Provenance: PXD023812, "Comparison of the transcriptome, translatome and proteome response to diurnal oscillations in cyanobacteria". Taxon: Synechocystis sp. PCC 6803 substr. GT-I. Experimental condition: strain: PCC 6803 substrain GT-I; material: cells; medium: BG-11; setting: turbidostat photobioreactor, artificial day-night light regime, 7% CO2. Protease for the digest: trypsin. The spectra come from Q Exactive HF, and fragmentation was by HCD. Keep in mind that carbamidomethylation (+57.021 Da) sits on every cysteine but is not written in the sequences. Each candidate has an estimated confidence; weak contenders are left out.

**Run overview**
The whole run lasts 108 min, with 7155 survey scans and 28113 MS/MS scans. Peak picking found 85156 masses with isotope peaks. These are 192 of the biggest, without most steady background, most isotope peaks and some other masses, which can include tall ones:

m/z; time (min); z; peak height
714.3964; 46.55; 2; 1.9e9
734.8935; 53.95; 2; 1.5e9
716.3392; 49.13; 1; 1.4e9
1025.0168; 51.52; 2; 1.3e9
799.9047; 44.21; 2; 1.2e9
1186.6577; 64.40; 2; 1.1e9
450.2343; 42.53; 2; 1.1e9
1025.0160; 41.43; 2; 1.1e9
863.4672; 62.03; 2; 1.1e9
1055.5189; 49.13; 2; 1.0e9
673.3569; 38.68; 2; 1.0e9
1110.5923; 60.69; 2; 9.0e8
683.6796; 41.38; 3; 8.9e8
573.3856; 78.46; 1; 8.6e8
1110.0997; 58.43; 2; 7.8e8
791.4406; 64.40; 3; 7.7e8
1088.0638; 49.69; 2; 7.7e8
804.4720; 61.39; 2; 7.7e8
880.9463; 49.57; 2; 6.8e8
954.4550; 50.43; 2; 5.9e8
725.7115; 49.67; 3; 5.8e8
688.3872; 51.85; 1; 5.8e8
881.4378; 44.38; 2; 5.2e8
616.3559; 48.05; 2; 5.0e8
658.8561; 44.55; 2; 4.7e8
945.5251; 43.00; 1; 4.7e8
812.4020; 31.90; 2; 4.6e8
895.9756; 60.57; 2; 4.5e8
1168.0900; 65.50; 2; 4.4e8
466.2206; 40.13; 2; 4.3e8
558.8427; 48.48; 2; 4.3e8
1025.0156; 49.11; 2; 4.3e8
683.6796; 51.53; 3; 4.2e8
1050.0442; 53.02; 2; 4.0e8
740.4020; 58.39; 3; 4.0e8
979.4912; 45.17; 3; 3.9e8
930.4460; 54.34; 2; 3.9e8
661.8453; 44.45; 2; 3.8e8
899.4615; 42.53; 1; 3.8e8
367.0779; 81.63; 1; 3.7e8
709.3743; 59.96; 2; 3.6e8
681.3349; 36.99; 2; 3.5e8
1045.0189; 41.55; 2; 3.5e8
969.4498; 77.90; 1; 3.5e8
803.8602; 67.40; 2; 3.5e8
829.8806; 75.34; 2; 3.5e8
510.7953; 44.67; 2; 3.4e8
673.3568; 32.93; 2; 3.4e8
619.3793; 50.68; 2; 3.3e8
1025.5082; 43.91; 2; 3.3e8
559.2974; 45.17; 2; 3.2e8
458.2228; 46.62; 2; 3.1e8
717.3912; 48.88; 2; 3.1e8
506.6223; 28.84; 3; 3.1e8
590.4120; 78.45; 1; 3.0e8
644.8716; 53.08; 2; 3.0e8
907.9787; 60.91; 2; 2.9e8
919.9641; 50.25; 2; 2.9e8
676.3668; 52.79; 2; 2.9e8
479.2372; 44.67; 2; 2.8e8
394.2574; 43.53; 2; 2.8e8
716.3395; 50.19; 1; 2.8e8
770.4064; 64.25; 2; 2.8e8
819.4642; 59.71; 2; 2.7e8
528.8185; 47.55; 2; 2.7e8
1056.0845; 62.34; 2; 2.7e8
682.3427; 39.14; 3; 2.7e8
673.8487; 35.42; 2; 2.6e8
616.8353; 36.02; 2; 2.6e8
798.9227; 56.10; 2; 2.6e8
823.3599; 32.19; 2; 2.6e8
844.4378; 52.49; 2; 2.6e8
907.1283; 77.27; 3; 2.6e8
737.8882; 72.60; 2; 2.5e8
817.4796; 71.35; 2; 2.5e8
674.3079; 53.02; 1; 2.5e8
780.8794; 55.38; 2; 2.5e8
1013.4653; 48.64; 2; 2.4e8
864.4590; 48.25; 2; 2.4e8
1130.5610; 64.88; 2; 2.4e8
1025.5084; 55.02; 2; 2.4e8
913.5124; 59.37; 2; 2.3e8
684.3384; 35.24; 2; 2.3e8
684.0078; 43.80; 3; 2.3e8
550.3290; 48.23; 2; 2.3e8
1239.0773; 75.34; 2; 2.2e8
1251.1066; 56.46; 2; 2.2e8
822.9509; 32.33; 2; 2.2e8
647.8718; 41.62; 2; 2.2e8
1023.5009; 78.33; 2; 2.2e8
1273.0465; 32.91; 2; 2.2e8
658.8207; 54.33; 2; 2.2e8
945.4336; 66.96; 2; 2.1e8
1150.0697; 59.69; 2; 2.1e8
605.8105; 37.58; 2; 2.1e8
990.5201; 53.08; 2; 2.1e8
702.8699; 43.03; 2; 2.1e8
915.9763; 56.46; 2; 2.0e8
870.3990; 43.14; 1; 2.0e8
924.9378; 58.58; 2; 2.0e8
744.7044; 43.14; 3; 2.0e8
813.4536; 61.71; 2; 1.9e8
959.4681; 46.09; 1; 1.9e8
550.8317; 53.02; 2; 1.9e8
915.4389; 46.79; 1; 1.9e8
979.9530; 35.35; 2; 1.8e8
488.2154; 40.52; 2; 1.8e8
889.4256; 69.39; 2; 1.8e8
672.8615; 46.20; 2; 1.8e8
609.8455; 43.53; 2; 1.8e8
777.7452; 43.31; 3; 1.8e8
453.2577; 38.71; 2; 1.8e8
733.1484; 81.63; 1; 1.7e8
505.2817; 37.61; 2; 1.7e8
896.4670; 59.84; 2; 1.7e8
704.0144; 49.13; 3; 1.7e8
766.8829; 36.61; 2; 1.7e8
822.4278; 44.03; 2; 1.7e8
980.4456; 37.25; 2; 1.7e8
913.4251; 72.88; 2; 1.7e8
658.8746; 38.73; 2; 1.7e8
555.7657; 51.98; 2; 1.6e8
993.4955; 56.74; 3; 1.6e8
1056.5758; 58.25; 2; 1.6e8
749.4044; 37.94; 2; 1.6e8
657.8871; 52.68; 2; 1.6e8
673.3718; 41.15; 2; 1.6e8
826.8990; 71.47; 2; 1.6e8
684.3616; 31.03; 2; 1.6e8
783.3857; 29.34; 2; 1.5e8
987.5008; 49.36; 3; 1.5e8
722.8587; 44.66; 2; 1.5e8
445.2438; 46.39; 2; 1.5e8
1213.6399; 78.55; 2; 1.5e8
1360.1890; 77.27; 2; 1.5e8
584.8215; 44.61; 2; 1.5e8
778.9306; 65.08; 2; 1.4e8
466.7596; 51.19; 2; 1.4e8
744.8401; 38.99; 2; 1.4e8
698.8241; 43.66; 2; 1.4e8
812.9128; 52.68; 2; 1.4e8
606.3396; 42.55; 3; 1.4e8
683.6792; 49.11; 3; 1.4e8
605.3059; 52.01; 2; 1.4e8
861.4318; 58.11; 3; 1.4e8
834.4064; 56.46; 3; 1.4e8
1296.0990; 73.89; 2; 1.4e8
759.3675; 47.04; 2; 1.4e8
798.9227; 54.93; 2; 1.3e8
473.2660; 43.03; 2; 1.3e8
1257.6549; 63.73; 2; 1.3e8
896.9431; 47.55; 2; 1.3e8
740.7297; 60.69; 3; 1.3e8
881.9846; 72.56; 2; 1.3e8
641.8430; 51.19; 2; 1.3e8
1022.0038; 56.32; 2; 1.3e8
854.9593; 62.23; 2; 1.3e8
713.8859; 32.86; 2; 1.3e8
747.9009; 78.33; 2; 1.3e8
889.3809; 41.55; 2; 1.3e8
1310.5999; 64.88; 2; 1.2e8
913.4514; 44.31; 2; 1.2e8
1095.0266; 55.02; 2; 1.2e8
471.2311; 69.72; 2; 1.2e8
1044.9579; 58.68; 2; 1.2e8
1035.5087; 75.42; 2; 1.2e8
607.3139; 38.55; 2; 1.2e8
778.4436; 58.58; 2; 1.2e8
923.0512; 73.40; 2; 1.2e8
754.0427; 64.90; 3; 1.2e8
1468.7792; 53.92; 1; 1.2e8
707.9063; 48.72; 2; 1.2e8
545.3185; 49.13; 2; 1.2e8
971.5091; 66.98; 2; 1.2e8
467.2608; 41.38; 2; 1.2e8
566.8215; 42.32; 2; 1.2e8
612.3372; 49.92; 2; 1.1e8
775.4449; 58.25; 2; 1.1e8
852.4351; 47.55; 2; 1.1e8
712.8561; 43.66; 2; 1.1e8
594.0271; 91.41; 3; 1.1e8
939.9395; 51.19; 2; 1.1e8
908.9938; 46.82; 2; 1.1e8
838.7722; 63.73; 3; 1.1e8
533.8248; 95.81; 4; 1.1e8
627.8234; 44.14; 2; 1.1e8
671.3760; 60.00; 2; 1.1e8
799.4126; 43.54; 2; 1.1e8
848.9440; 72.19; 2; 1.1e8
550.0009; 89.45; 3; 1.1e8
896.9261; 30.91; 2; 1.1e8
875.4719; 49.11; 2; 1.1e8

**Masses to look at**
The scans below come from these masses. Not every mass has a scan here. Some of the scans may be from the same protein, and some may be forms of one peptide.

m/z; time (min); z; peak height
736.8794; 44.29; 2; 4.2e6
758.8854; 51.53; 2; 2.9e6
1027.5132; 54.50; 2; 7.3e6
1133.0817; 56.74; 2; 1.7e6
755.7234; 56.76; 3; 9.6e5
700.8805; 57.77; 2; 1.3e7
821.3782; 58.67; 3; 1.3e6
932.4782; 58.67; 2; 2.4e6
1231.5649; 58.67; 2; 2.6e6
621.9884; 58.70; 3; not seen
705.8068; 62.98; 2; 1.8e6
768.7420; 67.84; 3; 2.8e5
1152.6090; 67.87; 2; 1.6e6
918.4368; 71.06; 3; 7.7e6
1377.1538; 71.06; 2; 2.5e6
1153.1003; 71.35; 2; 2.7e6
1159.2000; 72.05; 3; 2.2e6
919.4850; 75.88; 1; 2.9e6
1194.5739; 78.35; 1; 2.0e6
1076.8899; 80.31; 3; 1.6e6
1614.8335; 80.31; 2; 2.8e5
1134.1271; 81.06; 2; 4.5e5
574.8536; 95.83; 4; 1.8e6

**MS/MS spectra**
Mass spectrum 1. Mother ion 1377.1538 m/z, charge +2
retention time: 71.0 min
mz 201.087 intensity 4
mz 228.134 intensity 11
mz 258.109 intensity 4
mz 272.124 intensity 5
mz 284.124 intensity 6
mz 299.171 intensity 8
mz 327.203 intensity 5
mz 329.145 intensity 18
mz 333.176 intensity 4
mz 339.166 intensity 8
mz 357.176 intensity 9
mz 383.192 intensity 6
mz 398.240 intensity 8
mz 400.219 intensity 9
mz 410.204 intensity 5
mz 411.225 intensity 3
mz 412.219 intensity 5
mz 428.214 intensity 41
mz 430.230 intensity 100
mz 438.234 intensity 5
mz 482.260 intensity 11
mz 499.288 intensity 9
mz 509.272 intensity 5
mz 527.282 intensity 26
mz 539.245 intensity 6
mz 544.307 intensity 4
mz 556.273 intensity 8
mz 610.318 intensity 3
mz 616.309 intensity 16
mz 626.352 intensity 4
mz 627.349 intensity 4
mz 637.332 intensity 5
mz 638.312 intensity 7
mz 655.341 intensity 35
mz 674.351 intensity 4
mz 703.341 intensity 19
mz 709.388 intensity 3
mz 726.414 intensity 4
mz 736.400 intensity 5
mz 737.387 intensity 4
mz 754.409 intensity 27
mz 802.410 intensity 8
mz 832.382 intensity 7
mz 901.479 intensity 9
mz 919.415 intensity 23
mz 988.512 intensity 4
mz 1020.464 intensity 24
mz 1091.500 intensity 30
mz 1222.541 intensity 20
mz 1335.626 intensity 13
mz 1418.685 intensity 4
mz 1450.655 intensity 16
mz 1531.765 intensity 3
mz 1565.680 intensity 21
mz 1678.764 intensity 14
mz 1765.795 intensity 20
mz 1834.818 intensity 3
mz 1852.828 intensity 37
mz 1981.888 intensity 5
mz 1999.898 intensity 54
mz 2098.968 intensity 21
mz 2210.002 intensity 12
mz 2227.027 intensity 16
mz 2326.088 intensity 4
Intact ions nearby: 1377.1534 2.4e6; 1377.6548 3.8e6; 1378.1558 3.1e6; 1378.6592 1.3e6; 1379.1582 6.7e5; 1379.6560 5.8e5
Peaks accounted for:
333.18,y3+ +GEK
430.23,y4+ +P
616.31,y5+ +W
703.34,y6+ +S
832.38,y7+ +E
919.42,y8+ +S
1020.46,y9+ +T
1091.50,y10+ +A
1222.54,y11+ +M
1335.63,y12+ +L
1450.66,y13+ +D
1565.68,y14+ +D
1678.76,y15+ +L
1765.80,y16+ +S
1852.83,y17+ +S
1999.90,y18+ +F
2098.97,y19+ +V
2227.03,y20+ +Q
2326.09,y21+ +V
228.13,b3+ +VGA
357.18,b4+ +E
428.21,b5+ +A
527.28,b6+ +V
655.34,b7+ +Q
754.41,b8+ +V
901.48,b9+ +F
988.51,b10+ +S
1418.69,b14+
1531.77,b15+ +L
412.22,y4-H2O+
1834.82,y17-H2O+
1981.89,y18-H2O+
2210.00,y20-NH3+
339.17,b4-H2O+
410.20,b5-H2O+
509.27,b6-H2O+
637.33,b7-H2O+
638.31,b7-NH3+
736.40,b8-H2O+
737.39,b8-NH3+
400.22,a5+
499.29,a6+
627.35,a7+
726.41,a8+
201.09,internal AE
258.11,internal GAE
272.12,internal AEA
284.12,internal PGE
299.17,internal AVQ
327.20,internal VQV
329.15,internal GAEA
398.24,internal AVQV
Proposed sequence: VGAEAVQVFSSLDDLMATSESWPGEK
Conf.: 0.99
Lower-ranked matches: none

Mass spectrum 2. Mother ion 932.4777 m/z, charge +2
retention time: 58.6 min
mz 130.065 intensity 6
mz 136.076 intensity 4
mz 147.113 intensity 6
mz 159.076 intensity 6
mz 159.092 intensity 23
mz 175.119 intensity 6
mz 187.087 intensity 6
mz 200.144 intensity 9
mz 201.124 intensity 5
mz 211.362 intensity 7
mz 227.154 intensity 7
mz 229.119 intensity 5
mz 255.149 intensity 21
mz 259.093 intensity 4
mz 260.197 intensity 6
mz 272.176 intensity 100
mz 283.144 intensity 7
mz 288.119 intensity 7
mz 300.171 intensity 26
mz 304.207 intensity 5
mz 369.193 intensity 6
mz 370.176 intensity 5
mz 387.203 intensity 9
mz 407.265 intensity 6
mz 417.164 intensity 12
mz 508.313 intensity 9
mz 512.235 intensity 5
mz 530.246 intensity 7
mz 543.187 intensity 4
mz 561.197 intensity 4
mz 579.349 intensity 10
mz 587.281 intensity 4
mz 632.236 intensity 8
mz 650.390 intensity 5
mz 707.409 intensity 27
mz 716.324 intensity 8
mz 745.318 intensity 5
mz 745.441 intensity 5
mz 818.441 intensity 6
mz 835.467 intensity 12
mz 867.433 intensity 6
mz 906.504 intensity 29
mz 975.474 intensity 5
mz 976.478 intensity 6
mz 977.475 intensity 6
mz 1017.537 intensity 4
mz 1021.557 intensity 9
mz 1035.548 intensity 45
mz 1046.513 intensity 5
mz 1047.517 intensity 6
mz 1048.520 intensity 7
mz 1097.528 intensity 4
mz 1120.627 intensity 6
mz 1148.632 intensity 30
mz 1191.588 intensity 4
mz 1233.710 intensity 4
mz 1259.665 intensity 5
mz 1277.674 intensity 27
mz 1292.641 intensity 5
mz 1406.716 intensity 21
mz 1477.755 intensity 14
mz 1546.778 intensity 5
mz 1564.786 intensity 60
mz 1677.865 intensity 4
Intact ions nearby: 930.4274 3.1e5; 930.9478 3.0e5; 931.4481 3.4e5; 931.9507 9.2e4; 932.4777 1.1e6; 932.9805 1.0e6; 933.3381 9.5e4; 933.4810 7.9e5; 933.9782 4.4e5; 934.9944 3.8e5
Peaks accounted for:
147.11,y1+ +K
260.20,y2+ +L
407.27,y3+ +F
508.31,y4+ +T
579.35,y5+ +A
650.39,y6+ +A
707.41,y7+ +G
835.47,y8+ +Q
906.50,y9+ +A
1035.55,y10+ +E
1148.63,y11+ +I
1277.67,y12+ +E
1406.72,y13+ +E
1477.76,y14+ +A
1564.79,y15+ +S
1677.87,y16+ +I
300.17,b2+ +WI
387.20,b3+ +S
587.28,b5+ +AE
716.32,b6+ +E
818.44,y8-NH3+
1017.54,y10-H2O+
1259.67,y12-H2O+
1546.78,y15-H2O+
369.19,b3-H2O+
272.18,a2+
159.08,internal SA
201.12,internal IS
259.09,internal EE
288.12,internal SAE
417.16,internal SAEE
159.09,imm. W
Proposed sequence: WISAEEIEAQGAATFLK
Conf.: 0.99
Lower-ranked matches: none

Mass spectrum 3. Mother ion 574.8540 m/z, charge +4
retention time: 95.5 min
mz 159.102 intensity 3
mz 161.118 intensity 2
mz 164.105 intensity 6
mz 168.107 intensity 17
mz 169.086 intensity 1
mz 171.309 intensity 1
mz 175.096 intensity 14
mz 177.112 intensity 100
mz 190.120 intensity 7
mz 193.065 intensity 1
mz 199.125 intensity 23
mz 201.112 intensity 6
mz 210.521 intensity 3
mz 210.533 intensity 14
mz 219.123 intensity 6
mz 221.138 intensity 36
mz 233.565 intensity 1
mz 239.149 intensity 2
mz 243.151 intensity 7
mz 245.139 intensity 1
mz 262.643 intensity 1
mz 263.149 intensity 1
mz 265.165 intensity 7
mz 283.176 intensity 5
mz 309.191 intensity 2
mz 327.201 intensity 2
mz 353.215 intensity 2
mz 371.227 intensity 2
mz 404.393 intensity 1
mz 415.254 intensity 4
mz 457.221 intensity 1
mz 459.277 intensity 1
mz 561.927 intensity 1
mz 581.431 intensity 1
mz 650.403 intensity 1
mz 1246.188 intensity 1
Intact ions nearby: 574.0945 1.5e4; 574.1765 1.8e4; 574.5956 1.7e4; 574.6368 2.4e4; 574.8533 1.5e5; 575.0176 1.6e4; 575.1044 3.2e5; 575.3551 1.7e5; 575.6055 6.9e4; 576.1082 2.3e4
Peaks accounted for: none made
Proposed sequence: none found

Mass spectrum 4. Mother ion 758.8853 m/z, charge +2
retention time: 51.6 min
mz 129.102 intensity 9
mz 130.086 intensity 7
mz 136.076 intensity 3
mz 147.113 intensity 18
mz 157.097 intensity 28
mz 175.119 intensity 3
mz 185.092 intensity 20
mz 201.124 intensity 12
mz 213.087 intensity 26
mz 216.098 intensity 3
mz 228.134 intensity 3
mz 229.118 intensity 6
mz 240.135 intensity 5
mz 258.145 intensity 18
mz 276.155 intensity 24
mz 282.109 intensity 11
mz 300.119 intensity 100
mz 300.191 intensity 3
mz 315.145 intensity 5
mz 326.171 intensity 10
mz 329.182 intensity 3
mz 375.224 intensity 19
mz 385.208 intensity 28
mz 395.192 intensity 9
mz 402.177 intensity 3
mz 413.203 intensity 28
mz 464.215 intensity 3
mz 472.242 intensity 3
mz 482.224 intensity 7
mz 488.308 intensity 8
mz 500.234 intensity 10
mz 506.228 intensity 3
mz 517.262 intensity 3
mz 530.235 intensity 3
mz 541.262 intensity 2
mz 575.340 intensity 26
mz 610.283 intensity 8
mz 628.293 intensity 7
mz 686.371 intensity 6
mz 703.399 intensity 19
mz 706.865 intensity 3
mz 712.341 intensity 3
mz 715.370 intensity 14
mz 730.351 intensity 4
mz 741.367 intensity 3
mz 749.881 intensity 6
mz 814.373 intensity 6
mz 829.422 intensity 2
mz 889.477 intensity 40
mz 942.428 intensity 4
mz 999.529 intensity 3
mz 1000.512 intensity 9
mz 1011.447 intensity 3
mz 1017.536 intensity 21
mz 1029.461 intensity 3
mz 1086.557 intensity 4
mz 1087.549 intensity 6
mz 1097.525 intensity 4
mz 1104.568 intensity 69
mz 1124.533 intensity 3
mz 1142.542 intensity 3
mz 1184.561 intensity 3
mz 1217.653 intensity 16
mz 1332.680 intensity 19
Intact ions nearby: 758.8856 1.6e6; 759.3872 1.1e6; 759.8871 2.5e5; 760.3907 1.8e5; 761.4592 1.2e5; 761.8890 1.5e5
Peaks accounted for:
147.11,y1+ +K
276.16,y2+ +E
375.22,y3+ +V
488.31,y4+ +L
575.34,y5+ +S
703.40,y6+ +Q
889.48,y7+ +W
1017.54,y8+ +Q
1104.57,y9+ +S
1217.65,y10+ +L
1332.68,y11+ +D
715.37,y12++ +P
185.09,b2+ +SP
300.12,b3+ +D
413.20,b4+ +L
500.23,b5+ +S
628.29,b6+ +Q
814.37,b7+ +W
942.43,b8+ +Q
1029.46,b9+ +S
1142.54,b10+ +L
129.10,y1-H2O+
130.09,y1-NH3+
258.15,y2-H2O+
686.37,y6-NH3+
999.53,y8-H2O+
1000.51,y8-NH3+
1086.56,y9-H2O+
1087.55,y9-NH3+
282.11,b3-H2O+
395.19,b4-H2O+
482.22,b5-H2O+
610.28,b6-H2O+
1011.45,b9-H2O+
1124.53,b10-H2O+
157.10,a2+
385.21,a4+
472.24,a5+
749.88,parent-H2O++
201.12,internal LS
213.09,internal PD
216.10,internal SQ
229.12,internal DL
300.19,internal SLV
315.15,internal QW
326.17,internal PDL
329.18,internal LSQ
402.18,internal SQW
530.24,internal SQWQ
541.26,internal PDLSQ
Proposed sequence: SPDLSQWQSLVEK
Conf.: 0.99
Lower-ranked matches: none

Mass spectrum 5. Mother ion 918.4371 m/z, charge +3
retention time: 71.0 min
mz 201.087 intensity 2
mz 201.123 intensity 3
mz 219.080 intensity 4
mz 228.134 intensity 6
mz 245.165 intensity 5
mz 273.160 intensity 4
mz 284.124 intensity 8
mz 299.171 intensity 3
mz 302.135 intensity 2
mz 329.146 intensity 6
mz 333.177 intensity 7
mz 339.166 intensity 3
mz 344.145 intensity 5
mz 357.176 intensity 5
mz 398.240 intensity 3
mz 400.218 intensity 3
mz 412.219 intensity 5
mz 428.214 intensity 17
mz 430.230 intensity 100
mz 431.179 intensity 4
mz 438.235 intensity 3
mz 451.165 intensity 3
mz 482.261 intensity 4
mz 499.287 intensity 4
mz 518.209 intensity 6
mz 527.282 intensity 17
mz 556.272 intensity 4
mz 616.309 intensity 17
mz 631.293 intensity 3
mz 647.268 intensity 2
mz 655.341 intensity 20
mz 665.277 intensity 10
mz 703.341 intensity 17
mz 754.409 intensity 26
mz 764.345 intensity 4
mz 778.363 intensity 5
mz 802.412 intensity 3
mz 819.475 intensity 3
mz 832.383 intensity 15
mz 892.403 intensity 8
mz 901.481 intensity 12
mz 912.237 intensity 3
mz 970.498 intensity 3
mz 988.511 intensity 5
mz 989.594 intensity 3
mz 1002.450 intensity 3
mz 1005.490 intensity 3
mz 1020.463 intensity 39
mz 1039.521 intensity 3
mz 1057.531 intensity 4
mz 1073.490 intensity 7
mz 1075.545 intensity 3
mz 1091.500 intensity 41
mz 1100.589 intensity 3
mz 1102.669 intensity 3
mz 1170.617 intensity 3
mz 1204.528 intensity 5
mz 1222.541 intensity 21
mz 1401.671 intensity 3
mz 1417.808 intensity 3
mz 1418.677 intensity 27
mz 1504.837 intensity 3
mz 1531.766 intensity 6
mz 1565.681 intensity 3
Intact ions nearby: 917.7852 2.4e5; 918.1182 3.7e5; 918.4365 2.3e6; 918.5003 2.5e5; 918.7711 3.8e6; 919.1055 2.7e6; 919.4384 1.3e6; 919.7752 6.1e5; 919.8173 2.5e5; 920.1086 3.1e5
Same neutral mass as scan 1, in a different charge state and at about the same time. The peaks in common include scan 1's y4+, y5+, y6+, y7+, y9+, y10+, y11+ and y14+.
Peaks accounted for:
333.18,y3+ +GEK
430.23,y4+ +P
616.31,y5+ +W
703.34,y6+ +S
832.38,y7+ +E
1020.46,y9+ +TS
1091.50,y10+ +A
1222.54,y11+ +M
1565.68,y14+ +DDL
228.13,b3+ +VGA
357.18,b4+ +E
428.21,b5+ +A
527.28,b6+ +V
655.34,b7+ +Q
754.41,b8+ +V
901.48,b9+ +F
988.51,b10+ +S
1075.55,b11+ +S
1418.68,b14+ +LDD
1531.77,b15+ +L
412.22,y4-H2O+
1002.45,y9-H2O+
1073.49,y10-H2O+
1204.53,y11-H2O+
339.17,b4-H2O+
970.50,b10-H2O+
1057.53,b11-H2O+
1170.62,b12-H2O+
400.22,a5+
499.29,a6+
201.09,internal AE
201.12,internal SL
284.12,internal PGE
299.17,internal AVQ
329.15,internal GAEA
344.15,internal LDD
398.24,internal AVQV
431.18,internal SLDD
Proposed sequence: VGAEAVQVFSSLDDLMATSESWPGEK
Conf.: 0.99
Lower-ranked matches: none

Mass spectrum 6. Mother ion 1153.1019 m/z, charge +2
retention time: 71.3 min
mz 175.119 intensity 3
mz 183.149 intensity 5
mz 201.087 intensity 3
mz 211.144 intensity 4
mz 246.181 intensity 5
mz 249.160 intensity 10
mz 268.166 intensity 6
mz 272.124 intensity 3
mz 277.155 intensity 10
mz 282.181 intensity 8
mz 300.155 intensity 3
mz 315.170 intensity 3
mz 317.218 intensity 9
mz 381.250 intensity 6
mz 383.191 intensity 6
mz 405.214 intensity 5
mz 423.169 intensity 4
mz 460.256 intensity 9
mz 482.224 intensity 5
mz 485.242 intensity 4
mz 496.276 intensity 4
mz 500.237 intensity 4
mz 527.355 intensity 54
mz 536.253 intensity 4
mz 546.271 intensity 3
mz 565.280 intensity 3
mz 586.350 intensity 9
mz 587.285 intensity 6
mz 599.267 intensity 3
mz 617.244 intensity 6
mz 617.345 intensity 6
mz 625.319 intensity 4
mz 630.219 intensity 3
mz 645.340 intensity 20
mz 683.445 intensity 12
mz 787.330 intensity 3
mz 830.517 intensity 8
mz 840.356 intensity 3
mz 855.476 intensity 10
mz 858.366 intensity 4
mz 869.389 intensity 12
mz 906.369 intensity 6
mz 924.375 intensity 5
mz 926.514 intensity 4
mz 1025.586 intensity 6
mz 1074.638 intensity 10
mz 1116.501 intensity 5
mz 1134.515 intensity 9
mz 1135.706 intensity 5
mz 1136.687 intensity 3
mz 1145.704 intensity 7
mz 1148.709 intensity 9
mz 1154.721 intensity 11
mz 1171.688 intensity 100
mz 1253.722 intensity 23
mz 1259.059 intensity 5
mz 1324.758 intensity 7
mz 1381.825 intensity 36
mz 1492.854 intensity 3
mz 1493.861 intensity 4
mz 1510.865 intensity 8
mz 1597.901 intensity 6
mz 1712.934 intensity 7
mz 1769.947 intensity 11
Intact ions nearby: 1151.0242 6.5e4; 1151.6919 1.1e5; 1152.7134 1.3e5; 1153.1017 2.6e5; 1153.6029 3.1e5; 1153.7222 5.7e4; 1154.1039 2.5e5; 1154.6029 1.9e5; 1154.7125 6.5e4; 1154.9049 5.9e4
Peaks accounted for:
246.18,y2+ +VK
317.22,y3+ +A
527.36,y5+ +PI
683.45,y7+ +GV
830.52,y8+ +F
1074.64,y10+ +PF
1171.69,y11+ +P
586.35,y11++
1381.83,y13+ +PL
1510.87,y14+ +E
1597.90,y15+ +S
1712.93,y16+ +N(deam)
1769.95,y17+ +G
277.16,b2+ +YL
405.21,b4+ +AG
536.25,b5+ +M
924.38,b9+
1134.52,b11+ +PL
1492.85,y14-H2O+
906.37,b9-H2O+
1116.50,b11-H2O+
249.16,a2+
183.15,internal PL-CO
211.14,internal PL
282.18,internal PIA
381.25,internal VPIA
546.27,internal PPFFG
645.34,internal PPFFGV
1493.86,y14-H2O+ isotope
Proposed sequence: YLAGMGN(deam)SEPLPPFFGVPIAVK
Conf.: 0.99
Lower-ranked matches: none

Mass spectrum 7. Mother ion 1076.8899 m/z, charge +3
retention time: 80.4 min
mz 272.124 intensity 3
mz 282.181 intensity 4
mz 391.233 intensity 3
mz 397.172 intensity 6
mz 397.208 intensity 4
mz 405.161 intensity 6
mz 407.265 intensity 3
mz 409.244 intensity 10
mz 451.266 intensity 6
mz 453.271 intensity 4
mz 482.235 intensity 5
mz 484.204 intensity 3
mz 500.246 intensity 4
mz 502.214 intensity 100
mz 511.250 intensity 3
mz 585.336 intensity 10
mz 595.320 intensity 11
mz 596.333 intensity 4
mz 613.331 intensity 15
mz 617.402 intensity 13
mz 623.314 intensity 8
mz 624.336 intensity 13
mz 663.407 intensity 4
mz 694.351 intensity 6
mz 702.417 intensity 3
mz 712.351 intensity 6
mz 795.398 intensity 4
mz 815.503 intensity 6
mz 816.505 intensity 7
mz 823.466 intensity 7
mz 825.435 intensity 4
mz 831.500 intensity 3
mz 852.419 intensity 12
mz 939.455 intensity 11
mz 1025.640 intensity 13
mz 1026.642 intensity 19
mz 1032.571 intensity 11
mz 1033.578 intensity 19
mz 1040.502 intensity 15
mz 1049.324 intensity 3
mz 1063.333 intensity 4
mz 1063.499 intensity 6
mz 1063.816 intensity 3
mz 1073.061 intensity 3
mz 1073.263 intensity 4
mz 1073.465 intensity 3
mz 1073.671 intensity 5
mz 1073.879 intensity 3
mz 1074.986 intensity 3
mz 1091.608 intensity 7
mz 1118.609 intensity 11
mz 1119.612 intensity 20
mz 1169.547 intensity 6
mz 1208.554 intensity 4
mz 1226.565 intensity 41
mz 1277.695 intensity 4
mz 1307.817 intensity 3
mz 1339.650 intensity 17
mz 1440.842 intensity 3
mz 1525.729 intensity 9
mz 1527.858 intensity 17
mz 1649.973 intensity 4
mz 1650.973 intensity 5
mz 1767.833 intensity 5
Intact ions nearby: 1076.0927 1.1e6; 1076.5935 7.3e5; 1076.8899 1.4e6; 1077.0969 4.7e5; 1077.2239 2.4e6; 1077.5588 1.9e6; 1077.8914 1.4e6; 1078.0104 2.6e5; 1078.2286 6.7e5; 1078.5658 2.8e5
Peaks accounted for:
451.27,y3+ +YLR
623.31,y5+ +GD
694.35,y6+ +A
795.40,y7+ +T
852.42,y8+ +G
939.46,y9+ +S
1040.50,y10+ +T
1169.55,y11+ +E
1226.57,y12+ +G
1339.65,y13+ +L
1525.73,y14+ +W
1767.83,y16+ +NQ
500.25,b7+
613.33,b8+ +I
823.47,b10+ +PL
1208.55,y12-H2O+
482.24,b7-H2O+
595.32,b8-H2O+
585.34,a8+
453.27,internal PLLE
663.41,internal PLPLLE
Proposed sequence: AGVGASGIPLPLLESVNQWLGETSGTAGDYLR
Conf.: 0.90
Lower-ranked matches: none

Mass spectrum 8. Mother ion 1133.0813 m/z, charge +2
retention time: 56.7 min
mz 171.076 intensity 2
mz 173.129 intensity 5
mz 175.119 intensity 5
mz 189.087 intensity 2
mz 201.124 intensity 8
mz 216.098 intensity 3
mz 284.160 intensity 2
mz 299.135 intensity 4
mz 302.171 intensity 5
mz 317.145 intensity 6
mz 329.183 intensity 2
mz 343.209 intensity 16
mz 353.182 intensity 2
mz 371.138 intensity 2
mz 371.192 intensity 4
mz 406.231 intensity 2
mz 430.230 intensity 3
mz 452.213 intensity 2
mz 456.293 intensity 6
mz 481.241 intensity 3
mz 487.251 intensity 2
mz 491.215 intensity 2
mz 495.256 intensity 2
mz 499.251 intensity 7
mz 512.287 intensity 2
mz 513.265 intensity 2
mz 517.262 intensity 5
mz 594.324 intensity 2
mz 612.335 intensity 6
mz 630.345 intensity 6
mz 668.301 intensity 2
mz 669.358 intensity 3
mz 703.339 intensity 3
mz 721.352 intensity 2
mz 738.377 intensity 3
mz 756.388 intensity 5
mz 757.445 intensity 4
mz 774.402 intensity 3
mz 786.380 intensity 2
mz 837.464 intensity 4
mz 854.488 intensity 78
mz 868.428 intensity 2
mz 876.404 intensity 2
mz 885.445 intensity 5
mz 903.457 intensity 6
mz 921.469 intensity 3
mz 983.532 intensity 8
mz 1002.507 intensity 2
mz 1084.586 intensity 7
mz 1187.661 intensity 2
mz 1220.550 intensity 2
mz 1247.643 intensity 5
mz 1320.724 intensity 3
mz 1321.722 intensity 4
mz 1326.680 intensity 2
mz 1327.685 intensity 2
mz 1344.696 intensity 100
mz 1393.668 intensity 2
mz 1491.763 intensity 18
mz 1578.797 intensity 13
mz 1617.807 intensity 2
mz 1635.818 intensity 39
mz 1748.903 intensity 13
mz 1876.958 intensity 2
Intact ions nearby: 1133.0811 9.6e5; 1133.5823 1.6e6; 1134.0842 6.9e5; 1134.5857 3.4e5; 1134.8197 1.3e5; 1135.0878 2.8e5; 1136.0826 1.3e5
Peaks accounted for:
175.12,y1+ +R
343.21,y3+ +PA
456.29,y4+ +L
854.49,y8+
983.53,y9+ +E
1084.59,y10+ +T
1247.64,y11+ +Y
1344.70,y12+ +P
1491.76,y13+ +F
1578.80,y14+ +S
1635.82,y15+ +G
1748.90,y16+ +L
1876.96,y17+ +Q
201.12,b2+ +TV
302.17,b3+ +T
517.26,b5+ +SQ
630.35,b6+ +L
774.40,b8+ +GS
921.47,b9+ +F
837.46,y8-NH3+
1326.68,y12-H2O+
1617.81,y15-H2O+
284.16,b3-H2O+
371.19,b4-H2O+
499.25,b5-H2O+
612.34,b6-H2O+
669.36,b7-H2O+
756.39,b8-H2O+
903.46,b9-H2O+
1393.67,b13-H2O+
173.13,a2+
171.08,internal TS-H2O
189.09,internal TS
216.10,internal SQ
299.14,internal TSQ-H2O
317.15,internal TSQ
329.18,internal SQL
430.23,internal TSQL
491.22,internal PYTE
512.29,internal PPGFL
1327.69,y12-H2O+ isotope
Proposed sequence: TVTSQLGSFPYTEPPGFLPAR
Conf.: 0.99
Lower-ranked matches: none

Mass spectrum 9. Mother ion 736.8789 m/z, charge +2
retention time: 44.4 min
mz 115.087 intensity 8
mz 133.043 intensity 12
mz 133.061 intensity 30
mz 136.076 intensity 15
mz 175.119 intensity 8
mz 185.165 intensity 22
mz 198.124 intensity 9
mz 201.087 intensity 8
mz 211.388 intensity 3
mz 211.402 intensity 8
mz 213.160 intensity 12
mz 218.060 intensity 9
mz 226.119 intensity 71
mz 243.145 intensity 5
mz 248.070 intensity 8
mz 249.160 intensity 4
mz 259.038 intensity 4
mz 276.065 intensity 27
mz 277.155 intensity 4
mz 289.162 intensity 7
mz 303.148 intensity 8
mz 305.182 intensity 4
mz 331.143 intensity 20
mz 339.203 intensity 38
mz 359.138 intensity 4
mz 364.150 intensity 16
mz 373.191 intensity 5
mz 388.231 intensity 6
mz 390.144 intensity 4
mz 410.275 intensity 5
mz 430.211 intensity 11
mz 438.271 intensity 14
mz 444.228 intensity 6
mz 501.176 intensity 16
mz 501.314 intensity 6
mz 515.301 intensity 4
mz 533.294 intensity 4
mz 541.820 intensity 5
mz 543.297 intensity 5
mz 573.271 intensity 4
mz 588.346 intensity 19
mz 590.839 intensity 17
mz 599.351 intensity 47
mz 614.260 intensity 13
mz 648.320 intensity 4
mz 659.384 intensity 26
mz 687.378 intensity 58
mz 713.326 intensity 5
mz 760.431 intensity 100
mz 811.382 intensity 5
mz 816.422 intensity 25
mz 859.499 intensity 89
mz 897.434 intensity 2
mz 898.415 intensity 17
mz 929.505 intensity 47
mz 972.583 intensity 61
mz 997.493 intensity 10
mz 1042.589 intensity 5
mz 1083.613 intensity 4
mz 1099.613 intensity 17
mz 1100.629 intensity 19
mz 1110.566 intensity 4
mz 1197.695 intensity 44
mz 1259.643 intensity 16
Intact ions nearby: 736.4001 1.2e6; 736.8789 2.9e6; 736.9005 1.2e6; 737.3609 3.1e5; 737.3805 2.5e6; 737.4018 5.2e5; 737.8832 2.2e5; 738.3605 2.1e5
Peaks accounted for:
175.12,y1+ +R
289.16,y2+ +N
388.23,y3+ +V
501.31,y4+ +L
588.35,y5+ +S
659.38,y6+ +A
760.43,y7+ +T
859.50,y8+ +V
972.58,y9+ +L
1197.70,y11+ +PQ
599.35,y11++
276.07,b2+ +DC
501.18,b4+ +PQ
614.26,b5+ +L
713.33,b6+ +V
1083.61,y10-NH3+
541.82,y10-H2O++
590.84,y11-NH3++
248.07,a2+
185.17,internal LV-CO
198.12,internal PQ-CO
213.16,internal LV
226.12,internal PQ
339.20,internal PQL
438.27,internal PQLV
133.04,imm. C(cam)
Proposed sequence: DCPQLVTASLVNR
Conf.: 0.99
Lower-ranked matches: none

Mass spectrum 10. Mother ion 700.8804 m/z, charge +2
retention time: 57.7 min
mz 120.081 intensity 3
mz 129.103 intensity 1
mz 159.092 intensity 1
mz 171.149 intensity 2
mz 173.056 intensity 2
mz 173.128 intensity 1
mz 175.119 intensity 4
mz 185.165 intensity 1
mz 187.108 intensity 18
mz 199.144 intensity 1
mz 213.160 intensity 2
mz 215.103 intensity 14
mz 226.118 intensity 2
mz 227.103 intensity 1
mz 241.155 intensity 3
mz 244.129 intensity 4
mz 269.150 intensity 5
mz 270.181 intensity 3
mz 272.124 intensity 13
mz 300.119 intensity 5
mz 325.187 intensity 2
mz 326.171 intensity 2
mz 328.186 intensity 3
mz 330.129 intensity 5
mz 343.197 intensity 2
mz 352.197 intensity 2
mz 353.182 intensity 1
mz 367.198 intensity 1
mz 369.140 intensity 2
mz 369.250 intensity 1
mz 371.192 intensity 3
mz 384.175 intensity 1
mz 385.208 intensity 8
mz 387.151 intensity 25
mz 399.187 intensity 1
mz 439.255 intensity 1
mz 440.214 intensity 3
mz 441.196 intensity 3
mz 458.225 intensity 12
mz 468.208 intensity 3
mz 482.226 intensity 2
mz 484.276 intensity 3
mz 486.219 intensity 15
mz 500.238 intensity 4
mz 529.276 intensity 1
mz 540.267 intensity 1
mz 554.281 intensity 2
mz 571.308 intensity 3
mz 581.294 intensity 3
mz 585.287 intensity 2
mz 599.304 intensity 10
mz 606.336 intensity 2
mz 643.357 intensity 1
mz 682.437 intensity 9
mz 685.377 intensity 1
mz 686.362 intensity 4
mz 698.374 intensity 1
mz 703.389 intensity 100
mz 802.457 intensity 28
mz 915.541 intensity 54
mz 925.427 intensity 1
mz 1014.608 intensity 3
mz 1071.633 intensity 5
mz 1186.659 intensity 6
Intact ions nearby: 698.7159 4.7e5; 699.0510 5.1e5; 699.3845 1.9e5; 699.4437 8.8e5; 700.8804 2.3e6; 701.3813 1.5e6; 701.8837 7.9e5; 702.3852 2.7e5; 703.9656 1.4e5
Peaks accounted for:
175.12,y1+ +R
606.34,y6+
703.39,y7+ +P
352.20,y7++
802.46,y8+ +V
915.54,y9+ +L
1014.61,y10+ +V
1071.63,y11+ +G
1186.66,y12+ +D
215.10,b2+ +DV
330.13,b3+ +D
387.15,b4+ +G
486.22,b5+ +V
599.30,b6+ +L
698.37,b7+ +V
686.36,y7-NH3+
369.14,b4-H2O+
468.21,b5-H2O+
581.29,b6-H2O+
187.11,a2+
458.23,a5+
571.31,a6+
173.06,internal DG
185.17,internal VL-CO
213.16,internal VL
270.18,internal GVL
272.12,internal VDG
369.25,internal GVLV
371.19,internal VDGV
385.21,internal DGVL
529.28,internal PGGFGI
120.08,imm. F
Proposed sequence: DVDGVLVPGGFGIR
Conf.: 0.99
Lower-ranked matches: none

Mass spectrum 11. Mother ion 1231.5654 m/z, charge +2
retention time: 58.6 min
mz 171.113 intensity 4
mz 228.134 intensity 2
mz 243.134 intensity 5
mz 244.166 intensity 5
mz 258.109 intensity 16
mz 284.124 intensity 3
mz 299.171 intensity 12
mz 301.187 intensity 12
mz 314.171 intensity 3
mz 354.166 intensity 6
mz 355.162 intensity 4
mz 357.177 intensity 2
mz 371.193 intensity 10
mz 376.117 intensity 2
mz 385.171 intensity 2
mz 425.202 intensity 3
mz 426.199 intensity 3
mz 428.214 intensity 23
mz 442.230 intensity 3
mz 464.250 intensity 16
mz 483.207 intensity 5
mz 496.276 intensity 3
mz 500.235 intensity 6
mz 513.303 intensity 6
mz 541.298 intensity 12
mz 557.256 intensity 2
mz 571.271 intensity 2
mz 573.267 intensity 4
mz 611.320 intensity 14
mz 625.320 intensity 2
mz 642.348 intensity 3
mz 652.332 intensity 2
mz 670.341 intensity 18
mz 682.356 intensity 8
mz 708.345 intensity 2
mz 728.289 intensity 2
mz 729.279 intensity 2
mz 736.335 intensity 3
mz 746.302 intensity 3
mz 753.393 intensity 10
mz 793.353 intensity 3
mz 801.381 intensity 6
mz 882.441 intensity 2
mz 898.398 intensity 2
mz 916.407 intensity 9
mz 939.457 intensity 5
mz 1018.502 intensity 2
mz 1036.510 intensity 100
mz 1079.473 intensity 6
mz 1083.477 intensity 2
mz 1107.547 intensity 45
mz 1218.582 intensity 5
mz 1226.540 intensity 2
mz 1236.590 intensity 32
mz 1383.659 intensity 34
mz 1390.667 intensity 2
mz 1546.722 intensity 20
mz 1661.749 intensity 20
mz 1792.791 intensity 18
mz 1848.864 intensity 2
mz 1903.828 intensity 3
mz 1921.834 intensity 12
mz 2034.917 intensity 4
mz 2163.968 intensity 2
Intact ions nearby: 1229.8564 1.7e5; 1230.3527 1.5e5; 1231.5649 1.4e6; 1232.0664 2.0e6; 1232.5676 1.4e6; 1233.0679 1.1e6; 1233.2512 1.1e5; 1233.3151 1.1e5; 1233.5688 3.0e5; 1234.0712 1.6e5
Peaks accounted for:
244.17,y2+ +PK
301.19,y3+ +G
464.25,y4+ +Y
611.32,y5+ +F
682.36,y6+ +A
753.39,y7+ +A
882.44,y8+ +E
939.46,y9+ +G
1036.51,y10+ +P
1107.55,y11+ +A
1236.59,y12+ +E
1383.66,y13+ +F
1546.72,y14+ +Y
1661.75,y15+ +D
1792.79,y16+ +M
1921.83,y17+ +E
2034.92,y18+ +L
2163.97,y19+ +E
171.11,b2+ +AV
299.17,b3+ +Q
428.21,b4+ +E
541.30,b5+ +L
670.34,b6+ +E
801.38,b7+ +M
916.41,b8+ +D
1079.47,b9+ +Y
1226.54,b10+ +F
1018.50,y10-H2O+
1218.58,y12-H2O+
1903.83,y17-H2O+
652.33,b6-H2O+
898.40,b8-H2O+
513.30,a5+
642.35,a6+
228.13,internal VQ
243.13,internal EL
258.11,internal QE
284.12,internal PGE
355.16,internal EAPG
357.18,internal VQE
371.19,internal QEL
376.12,internal EMD
426.20,internal PGEAA
500.24,internal QELE
573.27,internal PGEAAF
Proposed sequence: AVQELEMDYFEAPGEAAFYGPK
Conf.: 0.99
Lower-ranked matches: none

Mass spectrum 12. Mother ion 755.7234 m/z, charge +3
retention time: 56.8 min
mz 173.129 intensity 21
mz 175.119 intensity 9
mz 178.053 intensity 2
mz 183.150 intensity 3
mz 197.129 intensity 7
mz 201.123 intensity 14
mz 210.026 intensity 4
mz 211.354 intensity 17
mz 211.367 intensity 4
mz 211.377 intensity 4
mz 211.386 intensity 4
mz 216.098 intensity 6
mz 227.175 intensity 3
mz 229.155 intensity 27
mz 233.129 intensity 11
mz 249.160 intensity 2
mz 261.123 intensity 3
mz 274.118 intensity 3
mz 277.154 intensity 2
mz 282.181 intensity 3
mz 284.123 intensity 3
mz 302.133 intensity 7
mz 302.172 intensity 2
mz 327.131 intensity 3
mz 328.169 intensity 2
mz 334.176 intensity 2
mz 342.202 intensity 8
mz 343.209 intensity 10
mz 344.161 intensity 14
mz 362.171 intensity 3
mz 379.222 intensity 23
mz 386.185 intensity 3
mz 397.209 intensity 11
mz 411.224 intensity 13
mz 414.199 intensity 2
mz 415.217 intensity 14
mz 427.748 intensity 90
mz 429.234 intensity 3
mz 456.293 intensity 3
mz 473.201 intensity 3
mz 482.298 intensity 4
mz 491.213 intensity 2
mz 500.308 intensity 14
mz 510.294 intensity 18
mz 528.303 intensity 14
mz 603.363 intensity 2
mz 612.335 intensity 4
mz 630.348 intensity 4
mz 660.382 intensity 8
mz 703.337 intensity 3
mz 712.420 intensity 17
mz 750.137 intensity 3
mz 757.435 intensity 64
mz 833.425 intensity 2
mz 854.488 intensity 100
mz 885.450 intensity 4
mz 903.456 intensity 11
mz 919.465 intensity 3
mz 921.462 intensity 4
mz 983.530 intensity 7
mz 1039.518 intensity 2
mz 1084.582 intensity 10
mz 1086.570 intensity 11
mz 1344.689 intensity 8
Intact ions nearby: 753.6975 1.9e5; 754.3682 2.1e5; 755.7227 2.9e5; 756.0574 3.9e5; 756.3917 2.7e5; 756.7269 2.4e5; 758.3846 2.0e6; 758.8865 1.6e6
Same neutral mass as scan 8, in a different charge state and at about the same time. The peaks in common include scan 8's b9+, y1+, y3+, y4+, y8+, y9+, y10+ and y12+.
Peaks accounted for:
175.12,y1+ +R
343.21,y3+ +PA
456.29,y4+ +L
603.36,y5+ +F
660.38,y6+ +G
757.44,y7+ +P
379.22,y7++
854.49,y8+ +P
427.75,y8++
983.53,y9+ +E
1084.58,y10+ +T
1344.69,y12+ +PY
201.12,b2+ +TV
302.17,b3+ +T
630.35,b6+ +SQL
921.46,b9+ +GSF
612.34,b6-H2O+
903.46,b9-H2O+
173.13,a2+
216.10,internal SQ
233.13,internal PY-CO
261.12,internal PY
282.18,internal LPA
344.16,internal PYT-H2O
362.17,internal PYT
491.21,internal PYTE
Proposed sequence: TVTSQLGSFPYTEPPGFLPAR
Conf.: 0.99
Lower-ranked matches: none

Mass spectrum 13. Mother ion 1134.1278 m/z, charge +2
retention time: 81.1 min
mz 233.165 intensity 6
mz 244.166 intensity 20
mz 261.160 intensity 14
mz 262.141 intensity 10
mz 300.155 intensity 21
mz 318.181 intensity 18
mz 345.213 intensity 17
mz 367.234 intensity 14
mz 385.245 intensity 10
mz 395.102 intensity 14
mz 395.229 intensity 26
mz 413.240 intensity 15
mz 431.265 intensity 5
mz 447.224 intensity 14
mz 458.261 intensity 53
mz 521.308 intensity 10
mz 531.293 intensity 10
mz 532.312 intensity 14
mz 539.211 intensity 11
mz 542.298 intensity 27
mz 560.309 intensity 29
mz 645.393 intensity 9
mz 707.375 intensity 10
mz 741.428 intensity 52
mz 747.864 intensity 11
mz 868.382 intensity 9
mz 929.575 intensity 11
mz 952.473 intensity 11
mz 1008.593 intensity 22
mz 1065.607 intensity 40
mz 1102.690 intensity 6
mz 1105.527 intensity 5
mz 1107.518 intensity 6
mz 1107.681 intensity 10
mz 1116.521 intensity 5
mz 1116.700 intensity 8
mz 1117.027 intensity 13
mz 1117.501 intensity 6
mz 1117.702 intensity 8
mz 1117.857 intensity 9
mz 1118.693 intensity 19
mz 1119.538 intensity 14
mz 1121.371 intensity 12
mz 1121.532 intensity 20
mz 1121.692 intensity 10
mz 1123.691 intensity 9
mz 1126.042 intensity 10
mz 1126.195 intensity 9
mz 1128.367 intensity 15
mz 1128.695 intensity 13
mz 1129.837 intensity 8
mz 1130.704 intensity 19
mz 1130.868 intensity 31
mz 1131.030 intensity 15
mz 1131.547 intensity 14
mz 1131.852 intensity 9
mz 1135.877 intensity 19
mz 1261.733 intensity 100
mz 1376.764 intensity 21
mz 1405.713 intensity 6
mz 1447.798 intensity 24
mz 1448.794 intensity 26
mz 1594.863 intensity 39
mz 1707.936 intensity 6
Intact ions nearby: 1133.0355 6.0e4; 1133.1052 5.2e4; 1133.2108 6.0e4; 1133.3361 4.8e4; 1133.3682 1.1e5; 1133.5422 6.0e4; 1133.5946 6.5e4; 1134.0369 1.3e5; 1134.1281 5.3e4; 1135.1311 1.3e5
Peaks accounted for:
244.17,y2+ +PK
345.21,y3+ +T
531.29,y4+ +W
741.43,y6+ +PL
1008.59,y9+ +PGL
1065.61,y10+ +G
1261.73,y12+ +PV
1376.76,y13+ +D
1447.80,y14+ +A
1594.86,y15+ +F
1707.94,y16+ +I
300.16,b3+ +ELG
413.24,b4+ +L
560.31,b5+ +F
395.23,b4-H2O+
542.30,b5-H2O+
385.25,a4+
532.31,a5+
233.17,internal LF-CO
261.16,internal LF
318.18,internal GLF
431.27,internal LGLF
447.22,internal IFAD
521.31,internal PVGPGL
1448.79,y14+ isotope
Proposed sequence: ELGLFIFADPVGPGLPLWTPK
Conf.: 0.99
Lower-ranked matches: none

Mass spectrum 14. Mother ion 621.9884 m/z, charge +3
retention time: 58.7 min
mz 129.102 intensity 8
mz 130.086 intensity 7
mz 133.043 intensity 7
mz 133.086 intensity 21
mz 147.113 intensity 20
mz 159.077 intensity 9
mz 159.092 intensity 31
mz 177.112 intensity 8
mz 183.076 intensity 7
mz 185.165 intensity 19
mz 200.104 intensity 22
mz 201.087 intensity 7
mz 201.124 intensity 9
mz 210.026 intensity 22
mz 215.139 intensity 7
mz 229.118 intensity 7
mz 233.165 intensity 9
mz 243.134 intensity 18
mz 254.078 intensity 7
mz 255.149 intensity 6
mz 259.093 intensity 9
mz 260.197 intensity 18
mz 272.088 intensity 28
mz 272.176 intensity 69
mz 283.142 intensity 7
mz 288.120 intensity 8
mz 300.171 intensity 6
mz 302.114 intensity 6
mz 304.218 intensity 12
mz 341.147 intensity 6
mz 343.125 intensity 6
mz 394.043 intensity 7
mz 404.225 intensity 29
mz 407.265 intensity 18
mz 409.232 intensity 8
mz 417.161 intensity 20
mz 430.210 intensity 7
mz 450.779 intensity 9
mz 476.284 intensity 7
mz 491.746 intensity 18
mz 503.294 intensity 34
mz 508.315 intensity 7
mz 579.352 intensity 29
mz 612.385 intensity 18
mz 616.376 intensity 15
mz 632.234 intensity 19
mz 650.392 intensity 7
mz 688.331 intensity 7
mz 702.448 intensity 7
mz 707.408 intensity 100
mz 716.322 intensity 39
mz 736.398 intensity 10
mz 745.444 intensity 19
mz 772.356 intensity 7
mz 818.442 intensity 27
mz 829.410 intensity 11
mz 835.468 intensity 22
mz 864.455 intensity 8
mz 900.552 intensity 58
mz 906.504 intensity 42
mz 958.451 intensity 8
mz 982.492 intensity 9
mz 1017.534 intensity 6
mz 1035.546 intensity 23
The same neutral mass as scan 2, at another charge and at about the same time. Recurring here: scan 2's y3+, y4+, y5+, y6+, y7+, y8+, y9+ and y10+.
Peaks accounted for:
147.11,y1+ +K
260.20,y2+ +L
407.27,y3+ +F
508.32,y4+ +T
579.35,y5+ +A
650.39,y6+ +A
707.41,y7+ +G
835.47,y8+ +Q
906.50,y9+ +A
1035.55,y10+ +E
300.17,b2+ +WI
716.32,b6+
829.41,b7+ +I
958.45,b8+ +E
129.10,y1-H2O+
130.09,y1-NH3+
818.44,y8-NH3+
409.23,y8-H2O++
1017.53,y10-H2O+
272.18,a2+
688.33,a6+
159.08,internal SA
183.08,internal AE-H2O
200.10,internal AQ
201.09,internal AE
201.12,internal IS
215.14,internal EI-CO
243.13,internal EI
259.09,internal EE
288.12,internal SAE
417.16,internal SAEE
159.09,imm. W
Proposed sequence: WISAEEIEAQGAATFLK
Conf.: 0.99
Lower-ranked matches: none

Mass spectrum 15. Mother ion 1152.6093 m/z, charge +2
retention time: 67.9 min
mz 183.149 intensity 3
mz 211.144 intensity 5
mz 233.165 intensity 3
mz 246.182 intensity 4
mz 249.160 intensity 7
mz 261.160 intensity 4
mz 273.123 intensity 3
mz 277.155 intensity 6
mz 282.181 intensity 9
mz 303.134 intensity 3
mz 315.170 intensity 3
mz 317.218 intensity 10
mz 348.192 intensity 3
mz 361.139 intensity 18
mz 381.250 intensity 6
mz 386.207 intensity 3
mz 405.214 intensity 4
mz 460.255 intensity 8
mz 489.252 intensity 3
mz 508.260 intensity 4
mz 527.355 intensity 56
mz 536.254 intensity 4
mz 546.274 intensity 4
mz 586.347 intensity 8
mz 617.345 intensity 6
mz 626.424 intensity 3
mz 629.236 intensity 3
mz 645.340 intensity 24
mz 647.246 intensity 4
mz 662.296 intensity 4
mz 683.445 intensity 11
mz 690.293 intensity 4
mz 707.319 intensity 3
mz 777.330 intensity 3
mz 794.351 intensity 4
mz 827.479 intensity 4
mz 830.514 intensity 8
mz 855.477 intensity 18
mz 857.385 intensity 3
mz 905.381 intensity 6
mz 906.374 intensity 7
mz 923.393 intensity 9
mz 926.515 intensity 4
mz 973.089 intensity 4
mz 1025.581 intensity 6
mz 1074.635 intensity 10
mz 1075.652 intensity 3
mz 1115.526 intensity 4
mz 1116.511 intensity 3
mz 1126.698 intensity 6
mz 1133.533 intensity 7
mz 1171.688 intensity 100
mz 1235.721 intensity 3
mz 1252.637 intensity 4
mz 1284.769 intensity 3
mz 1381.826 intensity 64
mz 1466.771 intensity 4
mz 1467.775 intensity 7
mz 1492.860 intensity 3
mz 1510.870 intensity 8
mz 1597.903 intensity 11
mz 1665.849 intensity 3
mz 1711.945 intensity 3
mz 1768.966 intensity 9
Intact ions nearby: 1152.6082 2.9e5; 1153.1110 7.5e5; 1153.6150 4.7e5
Relative to scan 6, the neutral mass is about 0.99 Da lighter. The peaks in common include scan 6's y7+, y8+, y10+, y11+, y11++, y13+, y14+ and y15+. Moved by the same mass: scan 6's b9+ to 923.39, b11+ to 1133.53, y16+ to 1711.95, y17+ to 1768.97.
Peaks accounted for:
246.18,y2+ +VK
317.22,y3+ +A
527.36,y5+ +PI
626.42,y6+ +V
683.45,y7+ +G
830.51,y8+ +F
1074.64,y10+ +PF
1171.69,y11+ +P
586.35,y11++
1284.77,y12+ +L
1381.83,y13+ +P
1510.87,y14+ +E
1597.90,y15+ +S
1711.95,y16+ +N
1768.97,y17+ +G
277.16,b2+ +YL
348.19,b3+ +A
405.21,b4+ +G
536.25,b5+ +M
707.32,b7+ +GN
794.35,b8+ +S
923.39,b9+ +E
1133.53,b11+ +PL
1492.86,y14-H2O+
690.29,b7-NH3+
777.33,b8-NH3+
905.38,b9-H2O+
906.37,b9-NH3+
1115.53,b11-H2O+
1116.51,b11-NH3+
249.16,a2+
508.26,a5+
183.15,internal PL-CO
211.14,internal PL
282.18,internal PIA
381.25,internal VPIA
489.25,internal PPFF
546.27,internal PPFFG
645.34,internal PPFFGV
Proposed sequence: YLAGMGNSEPLPPFFGVPIAVK
Conf.: 0.99
Lower-ranked matches: none

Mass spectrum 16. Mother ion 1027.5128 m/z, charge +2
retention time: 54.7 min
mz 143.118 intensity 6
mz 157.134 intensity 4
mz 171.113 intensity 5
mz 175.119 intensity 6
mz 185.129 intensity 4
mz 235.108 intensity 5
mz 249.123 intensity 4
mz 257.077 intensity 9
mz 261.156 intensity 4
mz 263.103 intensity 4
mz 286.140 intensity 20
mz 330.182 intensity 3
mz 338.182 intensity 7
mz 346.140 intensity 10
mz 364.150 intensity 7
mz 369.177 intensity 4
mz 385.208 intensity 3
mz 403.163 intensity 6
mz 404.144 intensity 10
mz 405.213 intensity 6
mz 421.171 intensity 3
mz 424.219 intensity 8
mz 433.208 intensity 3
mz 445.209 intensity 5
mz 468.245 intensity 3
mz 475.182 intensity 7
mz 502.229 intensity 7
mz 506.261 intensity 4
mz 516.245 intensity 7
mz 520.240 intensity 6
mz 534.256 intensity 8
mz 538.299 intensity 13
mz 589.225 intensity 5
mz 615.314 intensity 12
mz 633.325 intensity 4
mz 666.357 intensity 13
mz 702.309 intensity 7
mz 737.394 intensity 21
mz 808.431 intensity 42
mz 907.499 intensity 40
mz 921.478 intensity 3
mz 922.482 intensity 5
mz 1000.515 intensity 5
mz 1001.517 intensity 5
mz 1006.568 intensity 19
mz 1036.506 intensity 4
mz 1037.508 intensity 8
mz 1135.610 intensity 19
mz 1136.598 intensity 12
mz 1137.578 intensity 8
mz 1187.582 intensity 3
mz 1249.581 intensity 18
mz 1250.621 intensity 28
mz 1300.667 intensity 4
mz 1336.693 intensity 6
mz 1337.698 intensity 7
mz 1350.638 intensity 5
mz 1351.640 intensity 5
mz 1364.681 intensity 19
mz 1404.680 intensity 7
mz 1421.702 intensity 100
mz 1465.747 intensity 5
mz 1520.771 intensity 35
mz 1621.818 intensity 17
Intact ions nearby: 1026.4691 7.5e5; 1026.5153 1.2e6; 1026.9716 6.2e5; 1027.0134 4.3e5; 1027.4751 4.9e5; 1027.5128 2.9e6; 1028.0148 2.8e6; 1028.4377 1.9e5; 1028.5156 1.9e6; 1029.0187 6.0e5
Peaks accounted for:
175.12,y1+ +R
338.18,y2+ +Y
538.30,y4+ +SL
666.36,y5+ +Q
737.39,y6+ +A
808.43,y7+ +A
907.50,y8+ +V
1006.57,y9+ +V
1135.61,y10+ +E
1364.68,y12+ +ND
1421.70,y13+ +G
1520.77,y14+ +V
1621.82,y15+ +T
171.11,b2+ +GI
286.14,b3+ +D
433.21,b4+ +F
534.26,b5+ +T
633.33,b6+ +V
1404.68,y13-NH3+
516.25,b5-H2O+
615.31,b6-H2O+
143.12,a2+
405.21,a4+
506.26,a5+
235.11,internal DF-CO
249.12,internal FT
263.10,internal DF
346.14,internal DFT-H2O
364.15,internal DFT
Proposed sequence: GIDFTVGNDEVVAAQSLYR
Conf.: 0.99
Lower-ranked matches: none

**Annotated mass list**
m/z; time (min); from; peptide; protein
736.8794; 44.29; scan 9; DCPQLVTASLVNR; comB
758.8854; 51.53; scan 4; SPDLSQWQSLVEK; pyrG
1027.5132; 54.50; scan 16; GIDFTVGNDEVVAAQSLYR; comB
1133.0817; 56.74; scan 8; TVTSQLGSFPYTEPPGFLPAR; sll0828
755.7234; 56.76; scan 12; TVTSQLGSFPYTEPPGFLPAR; sll0828
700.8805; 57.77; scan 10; DVDGVLVPGGFGIR; pyrG
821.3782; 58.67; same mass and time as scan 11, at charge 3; AVQELEMDYFEAPGEAAFYGPK; thrS
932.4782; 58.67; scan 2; WISAEEIEAQGAATFLK; pyrG
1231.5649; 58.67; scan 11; AVQELEMDYFEAPGEAAFYGPK; thrS
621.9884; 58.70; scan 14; WISAEEIEAQGAATFLK; pyrG
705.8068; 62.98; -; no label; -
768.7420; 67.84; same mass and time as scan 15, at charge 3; YLAGMGNSEPLPPFFGVPIAVK; sll0828
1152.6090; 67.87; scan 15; YLAGMGNSEPLPPFFGVPIAVK; sll0828
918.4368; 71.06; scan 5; VGAEAVQVFSSLDDLMATSESWPGEK; comB
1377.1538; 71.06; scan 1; VGAEAVQVFSSLDDLMATSESWPGEK; comB
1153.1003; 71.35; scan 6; YLAGMGN(deam)SEPLPPFFGVPIAVK; sll0828
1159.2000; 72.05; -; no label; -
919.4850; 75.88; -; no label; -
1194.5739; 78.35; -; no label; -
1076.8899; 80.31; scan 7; AGVGASGIPLPLLESVNQWLGETSGTAGDYLR; sll0828
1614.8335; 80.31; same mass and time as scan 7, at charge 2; AGVGASGIPLPLLESVNQWLGETSGTAGDYLR; sll0828
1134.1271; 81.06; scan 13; ELGLFIFADPVGPGLPLWTPK; thrS
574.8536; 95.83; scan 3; no label; -

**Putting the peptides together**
- Scans 1, 5, 9 and 16: 3 peptides of Probable 2-phosphosulfolactate phosphatase (comB, P73849). These scans cover residues 39-64, 114-126 and 171-189 of its 241 residues.
- Scans 2, 4, 10 and 14: 3 peptides of CTP synthase (pyrG, P74208). These scans cover residues 271-283 and 328-358 of its 552 residues.
- Scans 6, 7, 8, 12 and 15: 3 peptides of Putative amidase (sll0828, Q55424). These scans cover residues 100-121, 164-184 and 356-387 of its 506 residues.
- Scans 11 and 13: 2 peptides of Threonine--tRNA ligase (thrS, Q55806). These scans cover residues 204-224 and 409-430 of its 603 residues.